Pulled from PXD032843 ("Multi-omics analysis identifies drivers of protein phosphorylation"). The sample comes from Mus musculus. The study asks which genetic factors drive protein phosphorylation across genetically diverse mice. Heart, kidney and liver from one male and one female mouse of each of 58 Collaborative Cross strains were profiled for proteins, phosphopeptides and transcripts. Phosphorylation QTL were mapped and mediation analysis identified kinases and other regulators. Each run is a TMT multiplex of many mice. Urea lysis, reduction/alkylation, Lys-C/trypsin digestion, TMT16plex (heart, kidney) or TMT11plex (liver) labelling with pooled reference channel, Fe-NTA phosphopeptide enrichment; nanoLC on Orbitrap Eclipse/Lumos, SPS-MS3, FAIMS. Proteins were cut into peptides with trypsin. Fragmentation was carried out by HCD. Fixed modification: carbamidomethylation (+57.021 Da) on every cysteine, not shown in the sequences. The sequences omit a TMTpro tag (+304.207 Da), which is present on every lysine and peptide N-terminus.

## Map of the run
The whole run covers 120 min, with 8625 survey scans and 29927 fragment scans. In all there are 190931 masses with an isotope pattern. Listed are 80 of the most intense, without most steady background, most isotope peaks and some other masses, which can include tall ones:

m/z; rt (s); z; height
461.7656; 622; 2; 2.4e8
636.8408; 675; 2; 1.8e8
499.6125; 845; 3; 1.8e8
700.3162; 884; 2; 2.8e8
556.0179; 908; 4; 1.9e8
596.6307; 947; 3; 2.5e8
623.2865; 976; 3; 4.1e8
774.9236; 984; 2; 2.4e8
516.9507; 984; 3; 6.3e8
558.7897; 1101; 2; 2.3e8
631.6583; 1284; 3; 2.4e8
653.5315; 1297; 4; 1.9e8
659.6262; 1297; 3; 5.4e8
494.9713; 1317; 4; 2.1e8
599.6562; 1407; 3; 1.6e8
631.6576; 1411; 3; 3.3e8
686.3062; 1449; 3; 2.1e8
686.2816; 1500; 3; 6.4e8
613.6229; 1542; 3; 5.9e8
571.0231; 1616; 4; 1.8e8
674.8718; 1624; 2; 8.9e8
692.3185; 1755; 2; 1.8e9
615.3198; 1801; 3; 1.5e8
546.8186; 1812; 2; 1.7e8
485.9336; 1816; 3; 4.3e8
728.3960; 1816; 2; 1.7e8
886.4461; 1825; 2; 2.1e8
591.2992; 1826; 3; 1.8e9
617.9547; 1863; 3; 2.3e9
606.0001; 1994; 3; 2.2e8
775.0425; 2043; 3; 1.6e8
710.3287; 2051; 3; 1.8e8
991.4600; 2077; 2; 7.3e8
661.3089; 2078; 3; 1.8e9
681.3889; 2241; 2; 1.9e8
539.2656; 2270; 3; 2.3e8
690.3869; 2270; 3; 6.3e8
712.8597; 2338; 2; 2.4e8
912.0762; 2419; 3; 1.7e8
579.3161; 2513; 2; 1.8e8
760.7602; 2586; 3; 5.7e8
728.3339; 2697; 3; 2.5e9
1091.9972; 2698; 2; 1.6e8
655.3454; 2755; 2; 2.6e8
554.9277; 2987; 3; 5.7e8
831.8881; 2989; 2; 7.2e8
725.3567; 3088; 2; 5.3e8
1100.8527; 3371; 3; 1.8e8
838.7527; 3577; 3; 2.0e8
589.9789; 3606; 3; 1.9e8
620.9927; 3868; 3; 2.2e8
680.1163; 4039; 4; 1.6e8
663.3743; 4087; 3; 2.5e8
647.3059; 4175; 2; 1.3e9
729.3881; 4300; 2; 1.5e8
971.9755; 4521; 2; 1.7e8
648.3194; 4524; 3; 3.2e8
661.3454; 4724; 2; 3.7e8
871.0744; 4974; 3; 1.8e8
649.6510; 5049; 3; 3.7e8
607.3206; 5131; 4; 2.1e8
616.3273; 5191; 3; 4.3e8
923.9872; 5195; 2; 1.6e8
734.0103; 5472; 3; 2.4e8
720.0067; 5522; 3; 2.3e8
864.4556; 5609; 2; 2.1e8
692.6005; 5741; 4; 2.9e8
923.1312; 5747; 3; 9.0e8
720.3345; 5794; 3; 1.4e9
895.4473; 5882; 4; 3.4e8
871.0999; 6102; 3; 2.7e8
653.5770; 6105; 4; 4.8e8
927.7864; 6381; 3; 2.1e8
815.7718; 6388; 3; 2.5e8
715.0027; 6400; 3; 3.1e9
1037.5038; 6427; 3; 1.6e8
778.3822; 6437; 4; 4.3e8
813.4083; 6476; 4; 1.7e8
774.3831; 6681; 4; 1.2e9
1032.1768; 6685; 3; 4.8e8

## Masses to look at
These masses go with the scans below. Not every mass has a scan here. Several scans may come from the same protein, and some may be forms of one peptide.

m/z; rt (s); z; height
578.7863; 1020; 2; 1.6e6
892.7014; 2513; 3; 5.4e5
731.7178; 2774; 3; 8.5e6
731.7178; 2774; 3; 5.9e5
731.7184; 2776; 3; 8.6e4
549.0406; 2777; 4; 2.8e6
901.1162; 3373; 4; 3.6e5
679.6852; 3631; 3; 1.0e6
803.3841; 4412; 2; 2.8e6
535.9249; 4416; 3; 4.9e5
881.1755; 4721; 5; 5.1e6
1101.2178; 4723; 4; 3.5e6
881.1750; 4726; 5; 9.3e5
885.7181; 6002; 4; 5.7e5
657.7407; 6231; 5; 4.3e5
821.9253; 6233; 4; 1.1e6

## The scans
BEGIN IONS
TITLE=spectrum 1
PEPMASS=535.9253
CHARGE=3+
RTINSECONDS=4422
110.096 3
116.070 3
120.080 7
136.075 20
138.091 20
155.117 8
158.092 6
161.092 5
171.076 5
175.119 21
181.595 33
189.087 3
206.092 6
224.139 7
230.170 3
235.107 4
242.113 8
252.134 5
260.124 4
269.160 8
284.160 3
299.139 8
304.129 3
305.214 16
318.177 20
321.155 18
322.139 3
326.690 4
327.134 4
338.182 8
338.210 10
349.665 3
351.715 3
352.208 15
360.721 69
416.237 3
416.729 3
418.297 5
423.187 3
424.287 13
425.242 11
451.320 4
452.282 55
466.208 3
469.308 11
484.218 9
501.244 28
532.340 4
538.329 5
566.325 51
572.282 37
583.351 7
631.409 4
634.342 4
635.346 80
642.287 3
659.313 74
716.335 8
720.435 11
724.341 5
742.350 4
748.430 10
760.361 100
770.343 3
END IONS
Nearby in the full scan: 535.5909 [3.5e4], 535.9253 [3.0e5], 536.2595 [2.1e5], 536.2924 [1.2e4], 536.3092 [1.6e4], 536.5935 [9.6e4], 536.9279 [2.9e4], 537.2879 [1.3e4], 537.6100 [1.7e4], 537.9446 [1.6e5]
Candidate peptides:
#1 FNS(ph)ITSAYYR [secure, 99%]
From: Ras-related protein Rab-12 (Rab12, P35283)
Peak labels: 120.080 imm F | 136.075 imm Y | 158.092 y1-NH3 | 161.092 TS-CO internal | 171.076 TS-H2O internal | 175.119 y1 | 189.087 TS internal | 235.107 AY internal | 242.113 TSA-H2O internal | 260.124 TSA internal | 299.139 YY-CO internal | 304.129 SAY-H2O internal | 305.214 whole tag | 321.155 y2-NH3 | 322.139 SAY internal | 327.134 YY internal | 338.182 y2 | 423.187 TSAY internal | 424.287 a1 | 452.282 b1 | 484.218 y3-NH3 | 501.244 y3 | 538.329 a2 | 566.325 b2 | 572.282 y4 | 635.346 b3-H3PO4 | 642.287 y5-NH3 | 659.313 y5 | 742.350 y6-H2O | 748.430 b4-H3PO4 | 760.361 y6

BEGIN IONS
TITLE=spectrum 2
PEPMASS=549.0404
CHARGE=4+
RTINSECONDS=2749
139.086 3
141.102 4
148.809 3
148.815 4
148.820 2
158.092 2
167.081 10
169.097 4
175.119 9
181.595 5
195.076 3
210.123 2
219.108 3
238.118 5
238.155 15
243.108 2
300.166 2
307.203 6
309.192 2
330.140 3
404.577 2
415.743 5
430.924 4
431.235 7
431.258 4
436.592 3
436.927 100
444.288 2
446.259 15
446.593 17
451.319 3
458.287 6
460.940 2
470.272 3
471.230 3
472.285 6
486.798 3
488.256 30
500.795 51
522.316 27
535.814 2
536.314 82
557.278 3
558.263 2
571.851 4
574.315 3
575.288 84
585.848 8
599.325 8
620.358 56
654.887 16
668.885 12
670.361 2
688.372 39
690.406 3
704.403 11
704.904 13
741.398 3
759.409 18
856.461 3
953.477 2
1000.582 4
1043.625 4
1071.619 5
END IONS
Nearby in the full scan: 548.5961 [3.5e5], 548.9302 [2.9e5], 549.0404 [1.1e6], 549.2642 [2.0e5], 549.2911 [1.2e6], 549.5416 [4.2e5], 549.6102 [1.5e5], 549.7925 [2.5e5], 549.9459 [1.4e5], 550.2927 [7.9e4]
Candidate peptides:
#1 RPAGGSLGAVS(ph)PALSGGQAR [secure, 99%]
From: Ras-related protein Rab-12 (Rab12, P35283)
Peak labels: 141.102 PA-CO internal | 158.092 y1-NH3 | 169.097 PA internal | 175.119 y1 | 243.108 GGQ internal | 330.140 SGGQ internal | 415.743 b6++ | 431.235 y4 | 471.230 y5-NH3 | 472.285 b7++ | 488.256 y5 | 500.795 b8++ | 536.314 b9++ | 557.278 y6-H2O | 558.263 y6-NH3 | 575.288 y6 | 585.848 b10++ | 620.358 b11-H3PO4++ | 668.885 b12-H3PO4++ | 670.361 y7-H2O | 688.372 y7 | 704.403 b13-H3PO4++ | 704.904 b13-H3PO4++ M+1 | 741.398 y8-H2O | 759.409 y8 | 856.461 y9 | 1000.582 b8 | 1043.625 a9 | 1071.619 b9

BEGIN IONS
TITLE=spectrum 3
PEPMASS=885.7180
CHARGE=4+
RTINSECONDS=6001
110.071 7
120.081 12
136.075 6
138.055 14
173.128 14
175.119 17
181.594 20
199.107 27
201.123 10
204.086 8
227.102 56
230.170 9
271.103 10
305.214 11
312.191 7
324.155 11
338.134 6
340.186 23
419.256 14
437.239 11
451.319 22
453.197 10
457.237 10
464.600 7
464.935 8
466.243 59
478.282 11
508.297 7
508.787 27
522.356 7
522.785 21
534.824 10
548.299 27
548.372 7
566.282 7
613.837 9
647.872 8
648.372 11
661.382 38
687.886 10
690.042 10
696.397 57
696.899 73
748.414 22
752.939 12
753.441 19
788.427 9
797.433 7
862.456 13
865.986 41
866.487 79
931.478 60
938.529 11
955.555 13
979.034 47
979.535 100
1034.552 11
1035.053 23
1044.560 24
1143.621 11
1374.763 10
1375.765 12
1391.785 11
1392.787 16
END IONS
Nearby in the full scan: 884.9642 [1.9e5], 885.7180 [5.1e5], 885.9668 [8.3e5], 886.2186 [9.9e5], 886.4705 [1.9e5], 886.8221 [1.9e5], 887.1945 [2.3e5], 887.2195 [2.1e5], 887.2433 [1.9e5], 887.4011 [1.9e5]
Candidate peptides:
#1 NELSNS(ph)ILSLQPEPEIPPELPPPRPHVR [probable, 95%]
From: Ras-related protein Rab-12 (Rab12, P35283)
Peak labels: 110.071 imm H | 175.119 y1 | 305.214 whole tag | 324.155 PEP internal | 340.186 PEI internal | 419.256 b1 | 437.239 PEIP internal | 453.197 PEPE internal | 464.600 y12+++ | 464.935 y12+++ M+1 | 478.282 y8++ | 508.297 y4 | 534.824 y9++ | 548.299 b2 | 566.282 PEPEI internal | 647.872 y11++ | 648.372 y11++ M+1 | 661.382 b3 | 687.886 y12-NH3++ | 696.397 y12++ | 696.899 y12++ M+1 | 748.414 b4 | 752.939 y13++ | 753.441 y13++ M+1 | 862.456 b5 | 865.986 y15++ | 866.487 y15++ M+1 | 931.478 y24+++ | 938.529 y8-NH3 | 955.555 y8 | 979.034 y17++ | 979.535 y17++ M+1 | 1034.552 y18-NH3++ | 1035.053 y18-NH3++ M+1 | 1044.560 b7-H3PO4 | 1374.763 y12-NH3 | 1375.765 y12-NH3 M+1 | 1391.785 y12 | 1392.787 y12 M+1

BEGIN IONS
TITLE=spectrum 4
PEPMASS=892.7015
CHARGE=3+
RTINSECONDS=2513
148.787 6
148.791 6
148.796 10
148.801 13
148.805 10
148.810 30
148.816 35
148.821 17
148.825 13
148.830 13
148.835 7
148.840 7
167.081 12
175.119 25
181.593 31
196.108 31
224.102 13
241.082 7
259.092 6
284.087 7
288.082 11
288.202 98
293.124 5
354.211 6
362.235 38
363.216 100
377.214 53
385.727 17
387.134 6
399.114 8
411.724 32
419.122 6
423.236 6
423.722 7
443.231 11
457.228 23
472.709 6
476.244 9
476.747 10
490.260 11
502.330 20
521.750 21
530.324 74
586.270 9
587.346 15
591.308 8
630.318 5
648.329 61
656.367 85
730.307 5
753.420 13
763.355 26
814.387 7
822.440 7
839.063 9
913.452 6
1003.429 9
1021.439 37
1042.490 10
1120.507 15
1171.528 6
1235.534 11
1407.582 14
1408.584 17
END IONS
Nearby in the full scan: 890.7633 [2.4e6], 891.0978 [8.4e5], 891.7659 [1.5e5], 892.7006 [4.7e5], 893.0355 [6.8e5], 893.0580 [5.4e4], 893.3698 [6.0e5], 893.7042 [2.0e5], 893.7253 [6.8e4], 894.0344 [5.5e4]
Candidate peptides:
#1 GPAGS(ph)PCEEGDDVEEDGTSDLR [secure, 99%]
From: Zinc finger CCCH domain-containing protein 18 (Zc3h18, Q0P678)
Peak labels: 175.119 y1 | 241.082 EE-H2O internal | 259.092 EE internal | 288.082 GDD internal | 288.202 y2 | 362.235 b1 | 387.134 PCE internal | 419.122 CEE internal | 490.260 y4 | 502.330 a3 | 530.324 b3 | 587.346 b4 | 591.308 y5 | 630.318 y6-H2O | 648.329 y6 | 656.367 b5-H3PO4 | 753.420 b6-H3PO4 | 763.355 y7 | 913.452 b7-H3PO4 | 1003.429 y9-H2O | 1021.439 y9 | 1042.490 b8-H3PO4 | 1120.507 y10 | 1171.528 b9-H3PO4 | 1235.534 y11 | 1407.582 y13 | 1408.584 y13 M+1

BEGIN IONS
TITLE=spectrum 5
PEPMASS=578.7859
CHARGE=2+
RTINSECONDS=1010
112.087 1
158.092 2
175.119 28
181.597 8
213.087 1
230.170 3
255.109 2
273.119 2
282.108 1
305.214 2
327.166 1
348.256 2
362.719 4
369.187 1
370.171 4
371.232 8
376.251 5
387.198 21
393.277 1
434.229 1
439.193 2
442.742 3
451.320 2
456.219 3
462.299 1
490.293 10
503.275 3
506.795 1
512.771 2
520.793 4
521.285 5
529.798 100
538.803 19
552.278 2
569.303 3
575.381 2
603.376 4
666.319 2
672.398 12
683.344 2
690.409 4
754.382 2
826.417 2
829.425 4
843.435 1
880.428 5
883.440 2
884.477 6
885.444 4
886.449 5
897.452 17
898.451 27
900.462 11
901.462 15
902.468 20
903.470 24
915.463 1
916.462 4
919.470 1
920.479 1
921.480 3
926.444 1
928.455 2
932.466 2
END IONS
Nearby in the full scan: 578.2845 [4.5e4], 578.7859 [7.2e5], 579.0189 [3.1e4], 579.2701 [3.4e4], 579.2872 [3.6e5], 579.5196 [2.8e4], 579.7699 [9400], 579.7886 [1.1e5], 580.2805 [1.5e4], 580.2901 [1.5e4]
Candidate peptides:
#1 ANLS(ph)PDR [probable, 95%]
From: Zinc finger CCCH domain-containing protein 18 (Zc3h18, Q0P678)
Peak labels: 112.087 imm R-NH3 | 158.092 y1-NH3 | 175.119 y1 | 213.087 PD internal | 273.119 y2-NH3 | 305.214 whole tag | 348.256 a1 | 369.187 y3-H2O | 370.171 y3-NH3 | 376.251 b1 | 387.198 y3 | 456.219 y4-H3PO4 | 462.299 a2 | 490.293 b2 | 529.798 parent-H3PO4++ | 569.303 y5-H3PO4 | 575.381 a3 | 603.376 b3 | 672.398 b4-H3PO4 | 683.344 y6-H3PO4 | 884.477 b6-H3PO4

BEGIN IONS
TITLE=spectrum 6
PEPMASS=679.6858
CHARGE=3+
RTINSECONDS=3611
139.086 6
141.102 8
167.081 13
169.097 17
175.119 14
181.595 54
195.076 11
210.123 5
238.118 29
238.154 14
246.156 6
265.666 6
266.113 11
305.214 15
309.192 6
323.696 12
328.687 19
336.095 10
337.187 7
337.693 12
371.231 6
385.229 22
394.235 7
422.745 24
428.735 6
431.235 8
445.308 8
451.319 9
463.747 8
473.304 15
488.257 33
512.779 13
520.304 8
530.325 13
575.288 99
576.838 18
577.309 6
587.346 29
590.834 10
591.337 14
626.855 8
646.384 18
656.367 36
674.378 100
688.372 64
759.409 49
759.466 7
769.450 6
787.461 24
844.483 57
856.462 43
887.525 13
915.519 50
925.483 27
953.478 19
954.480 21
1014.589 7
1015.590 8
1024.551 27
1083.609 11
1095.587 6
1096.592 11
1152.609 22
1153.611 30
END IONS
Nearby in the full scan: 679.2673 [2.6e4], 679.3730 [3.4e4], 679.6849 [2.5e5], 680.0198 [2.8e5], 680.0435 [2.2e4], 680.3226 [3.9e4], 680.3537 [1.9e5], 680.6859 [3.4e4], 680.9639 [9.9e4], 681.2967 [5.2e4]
Against scan 2, the neutral mass is about 156.10 Da lighter. The peaks in common include that scan's y1, y4, y5, y6, y7, y8 and y9. Moved by the same mass: that scan's b8 to 844.483 (b7 here), b9 to 915.519 (b8 here).
Candidate peptides:
#1 PAGGSLGAVS(ph)PALSGGQAR [secure, 99%]
From: Ras-related protein Rab-12 (Rab12, P35283)
Peak labels: 141.102 PA-CO internal | 169.097 PA internal | 175.119 y1 | 246.156 y2 | 305.214 whole tag | 336.095 S(ph)PA internal | 428.735 y9++ | 431.235 y4 | 445.308 a2 | 473.304 b2 | 488.257 y5 | 512.779 y11-H3PO4++ | 530.325 b3 | 575.288 y6 | 587.346 b4 | 646.384 a5 | 656.367 b5-H2O | 674.378 b5 | 688.372 y7 | 759.409 y8 | 759.466 a6 | 769.450 b6-H2O | 787.461 b6 | 844.483 b7 | 856.462 y9 | 887.525 a8 | 915.519 b8 | 925.483 y10-H3PO4 | 1014.589 b9 | 1015.590 b9 M+1 | 1024.551 y11-H3PO4 | 1083.609 b10-H3PO4 | 1095.587 y12-H3PO4 | 1152.609 y13-H3PO4 | 1153.611 y13-H3PO4 M+1

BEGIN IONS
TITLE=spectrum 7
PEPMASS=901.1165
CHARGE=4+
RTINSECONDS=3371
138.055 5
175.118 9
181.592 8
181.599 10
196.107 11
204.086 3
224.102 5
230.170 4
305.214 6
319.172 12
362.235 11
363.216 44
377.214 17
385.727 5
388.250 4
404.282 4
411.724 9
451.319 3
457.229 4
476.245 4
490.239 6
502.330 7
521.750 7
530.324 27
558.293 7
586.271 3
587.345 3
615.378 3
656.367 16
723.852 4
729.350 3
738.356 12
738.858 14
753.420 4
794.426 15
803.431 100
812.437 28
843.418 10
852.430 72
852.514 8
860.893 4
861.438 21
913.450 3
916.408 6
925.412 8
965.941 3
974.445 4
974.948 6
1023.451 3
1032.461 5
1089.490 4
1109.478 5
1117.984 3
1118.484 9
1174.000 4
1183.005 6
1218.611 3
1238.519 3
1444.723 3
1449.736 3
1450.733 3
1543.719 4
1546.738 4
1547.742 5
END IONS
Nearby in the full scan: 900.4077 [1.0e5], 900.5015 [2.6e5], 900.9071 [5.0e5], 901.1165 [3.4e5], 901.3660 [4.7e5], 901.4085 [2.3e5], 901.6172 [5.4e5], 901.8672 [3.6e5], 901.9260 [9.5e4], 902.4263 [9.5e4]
Candidate peptides:
#1 GPAGS(ph)PCEEGDDVEEDGTSDLRDEAS(ph)SVTR [outside chance, 35%]
#2 GPAGS(ph)PCEEGDDVEEDGTSDLRDEASS(ph)VTR [outside chance, 35%]
#3 GPAGS(ph)PCEEGDDVEEDGTSDLRDEASSVT(ph)R [outside chance, 15%]
From: Zinc finger CCCH domain-containing protein 18 (Zc3h18, Q0P678)
Peak labels for the first candidate: 175.118 y1 | 305.214 whole tag | 362.235 b1 | 502.330 a3 | 530.324 b3 | 558.293 y10-H3PO4++ | 587.345 b4 | 656.367 b5-H3PO4 | 738.356 y14-H3PO4++ | 738.858 y14-H3PO4++ M+1 | 753.420 b6-H3PO4 | 913.450 b7-H3PO4 | 974.445 y18-H3PO4++ | 974.948 y18-H3PO4++ M+1 | 1117.984 y21-H3PO4++

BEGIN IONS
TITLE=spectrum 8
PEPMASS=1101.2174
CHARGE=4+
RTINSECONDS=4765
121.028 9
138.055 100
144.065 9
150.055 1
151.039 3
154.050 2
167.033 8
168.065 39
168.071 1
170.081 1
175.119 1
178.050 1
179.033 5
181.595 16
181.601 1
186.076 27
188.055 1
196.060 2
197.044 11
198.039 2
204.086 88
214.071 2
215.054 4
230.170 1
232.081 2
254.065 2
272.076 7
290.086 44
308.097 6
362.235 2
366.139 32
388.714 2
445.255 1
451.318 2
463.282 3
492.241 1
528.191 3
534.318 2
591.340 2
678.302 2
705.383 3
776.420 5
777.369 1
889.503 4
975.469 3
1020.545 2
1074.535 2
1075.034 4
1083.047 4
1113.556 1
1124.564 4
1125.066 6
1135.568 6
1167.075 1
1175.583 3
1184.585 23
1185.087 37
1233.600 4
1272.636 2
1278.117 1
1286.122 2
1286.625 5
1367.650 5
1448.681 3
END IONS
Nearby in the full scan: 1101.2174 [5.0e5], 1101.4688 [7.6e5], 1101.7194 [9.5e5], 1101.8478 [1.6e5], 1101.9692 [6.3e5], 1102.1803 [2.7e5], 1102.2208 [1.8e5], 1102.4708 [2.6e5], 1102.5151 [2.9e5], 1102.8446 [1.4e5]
Candidate peptides:
#1 GTAGNALMDGASQLVGEN(HexNAc4Hex5NeuGc2)R [probable, 90%]
From: Fibrinogen beta chain (Fgb, Q8K0E8)
Peak labels: 138.055 oxonium HexNAc fragment | 144.065 oxonium HexNAc fragment | 168.065 oxonium HexNAc-2H2O | 175.119 y1 | 186.076 oxonium HexNAc-H2O | 204.086 oxonium HexNAc | 290.086 oxonium NeuGc-H2O | 308.097 oxonium NeuGc | 362.235 b1 | 366.139 oxonium HexHexNAc | 463.282 b2 | 528.191 oxonium Hex2HexNAc | 534.318 b3 | 591.340 b4 | 705.383 b5 | 776.420 b6 | 889.503 b7 | 1020.545 b8 | 1083.047 Y0++ | 1135.568 b9 | 1184.585 Y1++ | 1185.087 Y1++ M+1 | 1286.122 Y2++ | 1286.625 Y2++ M+1

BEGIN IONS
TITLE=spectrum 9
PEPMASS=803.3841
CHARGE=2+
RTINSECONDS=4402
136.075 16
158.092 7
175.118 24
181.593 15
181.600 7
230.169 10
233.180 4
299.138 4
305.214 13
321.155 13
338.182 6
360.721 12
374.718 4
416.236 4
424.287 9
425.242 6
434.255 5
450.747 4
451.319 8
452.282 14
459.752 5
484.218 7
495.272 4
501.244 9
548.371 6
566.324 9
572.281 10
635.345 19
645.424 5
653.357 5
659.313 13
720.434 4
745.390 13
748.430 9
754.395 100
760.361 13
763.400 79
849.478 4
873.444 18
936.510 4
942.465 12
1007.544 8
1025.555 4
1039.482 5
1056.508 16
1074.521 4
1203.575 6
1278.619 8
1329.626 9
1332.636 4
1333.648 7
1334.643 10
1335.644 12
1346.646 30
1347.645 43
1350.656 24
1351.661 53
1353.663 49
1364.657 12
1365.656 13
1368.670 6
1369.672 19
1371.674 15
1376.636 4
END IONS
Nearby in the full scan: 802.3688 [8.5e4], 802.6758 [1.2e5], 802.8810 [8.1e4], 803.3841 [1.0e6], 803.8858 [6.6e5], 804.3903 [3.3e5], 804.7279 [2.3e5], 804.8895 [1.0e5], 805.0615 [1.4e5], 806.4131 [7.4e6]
Same neutral mass as scan 1, at another charge and at about the same time. The peaks in common include that scan's b1, b2, y1, y2, y3, y4, y5 and y6.
Candidate peptides:
#1 FNS(ph)ITSAYYR [secure, 99%]
From: Ras-related protein Rab-12 (Rab12, P35283)
Peak labels: 136.075 imm Y | 158.092 y1-NH3 | 175.118 y1 | 305.214 whole tag | 321.155 y2-NH3 | 338.182 y2 | 424.287 a1 | 452.282 b1 | 484.218 y3-NH3 | 501.244 y3 | 566.324 b2 | 572.281 y4 | 635.345 b3-H3PO4 | 659.313 y5 | 748.430 b4-H3PO4 | 754.395 parent-H3PO4++ | 760.361 y6 | 849.478 b5-H3PO4 | 873.444 y7 | 936.510 b6-H3PO4 | 942.465 y8-H3PO4 | 1007.544 b7-H3PO4 | 1056.508 y9-H3PO4

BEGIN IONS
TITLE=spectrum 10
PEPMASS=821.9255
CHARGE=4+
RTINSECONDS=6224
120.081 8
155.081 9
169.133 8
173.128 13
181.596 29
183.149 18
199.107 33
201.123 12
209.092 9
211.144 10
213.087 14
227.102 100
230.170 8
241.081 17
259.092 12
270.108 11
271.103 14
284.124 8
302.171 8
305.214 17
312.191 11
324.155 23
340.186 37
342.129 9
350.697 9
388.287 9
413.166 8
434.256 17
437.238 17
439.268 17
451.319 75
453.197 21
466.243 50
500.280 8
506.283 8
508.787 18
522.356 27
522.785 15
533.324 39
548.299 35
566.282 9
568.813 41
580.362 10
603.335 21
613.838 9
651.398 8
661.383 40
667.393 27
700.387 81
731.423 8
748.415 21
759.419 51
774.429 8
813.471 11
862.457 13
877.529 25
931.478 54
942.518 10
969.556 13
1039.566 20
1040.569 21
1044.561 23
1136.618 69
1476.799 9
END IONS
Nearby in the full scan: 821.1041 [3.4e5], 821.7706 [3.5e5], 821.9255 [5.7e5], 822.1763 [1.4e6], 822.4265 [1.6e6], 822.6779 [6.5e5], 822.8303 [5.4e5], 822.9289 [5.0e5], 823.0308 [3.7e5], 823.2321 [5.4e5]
Against scan 3, the neutral mass is about 255.17 Da lighter. Shared peaks include scan 3's b2, b3, b4 and b5. Shifted by that mass, divided by the ion's charge: scan 3's y8 to 700.387 (y6 here), y8++ to 350.697 (y6++ here), y12 to 1136.618 (y10 here), y12++ to 568.813 (y10++ here).
Candidate peptides:
#1 NELSNS(ph)ILSLQPEPEIPPELPPPRPH [probable, 95%]
From: Ras-related protein Rab-12 (Rab12, P35283)
Peak labels: 302.171 y5++ | 305.214 whole tag | 324.155 PEP internal | 340.186 PEI internal | 350.697 y6++ | 437.238 PEIP internal | 453.197 PEPE internal | 506.283 y4 | 548.299 b2 | 566.282 PEPEI internal | 568.813 y10++ | 603.335 y5 | 661.383 b3 | 700.387 y6 | 748.415 b4 | 813.471 y7 | 862.457 b5 | 931.478 b6-H3PO4 | 942.518 y8 | 1039.566 y9 | 1040.569 y9 M+1 | 1044.561 b7-H3PO4 | 1136.618 y10

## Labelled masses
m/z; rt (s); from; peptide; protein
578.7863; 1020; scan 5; ANLS(ph)PDR; Zc3h18
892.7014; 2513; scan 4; GPAGS(ph)PCEEGDDVEEDGTSDLR; Zc3h18
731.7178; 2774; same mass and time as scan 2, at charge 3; RPAGGSLGAVS(ph)PALSGGQAR; Rab12
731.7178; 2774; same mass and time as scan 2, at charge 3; RPAGGSLGAVS(ph)PALSGGQAR; Rab12
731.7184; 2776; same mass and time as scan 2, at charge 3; RPAGGSLGAVS(ph)PALSGGQAR; Rab12
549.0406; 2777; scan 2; RPAGGSLGAVS(ph)PALSGGQAR; Rab12
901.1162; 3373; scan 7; GPAGS(ph)PCEEGDDVEEDGTSDLRDEAS(ph)SVTR (site uncertain); Zc3h18
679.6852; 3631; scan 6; PAGGSLGAVS(ph)PALSGGQAR; Rab12
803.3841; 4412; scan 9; FNS(ph)ITSAYYR; Rab12
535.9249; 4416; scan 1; FNS(ph)ITSAYYR; Rab12
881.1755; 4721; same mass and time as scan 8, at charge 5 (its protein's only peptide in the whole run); GTAGNALMDGASQLVGEN(HexNAc4Hex5NeuGc2)R; Fgb (rests on one peptide)
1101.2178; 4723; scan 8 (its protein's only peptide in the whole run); GTAGNALMDGASQLVGEN(HexNAc4Hex5NeuGc2)R; Fgb (rests on one peptide)
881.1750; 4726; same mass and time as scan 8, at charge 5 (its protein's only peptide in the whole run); GTAGNALMDGASQLVGEN(HexNAc4Hex5NeuGc2)R; Fgb (rests on one peptide)
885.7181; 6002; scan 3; NELSNS(ph)ILSLQPEPEIPPELPPPRPHVR; Rab12
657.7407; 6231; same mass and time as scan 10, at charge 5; NELSNS(ph)ILSLQPEPEIPPELPPPRPH; Rab12
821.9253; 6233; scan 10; NELSNS(ph)ILSLQPEPEIPPELPPPRPH; Rab12

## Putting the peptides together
- Scans 1, 2, 3, 6, 9 and 10: 5 peptides of Ras-related protein Rab-12 (Rab12, P35283). These scans cover residues 10-29, 103-112 and 214-241 of its 243 residues.
- Scans 4, 5 and 7: 3 peptides of Zinc finger CCCH domain-containing protein 18 (Zc3h18, Q0P678). These scans cover residues 88-117 and 844-850 of its 948 residues.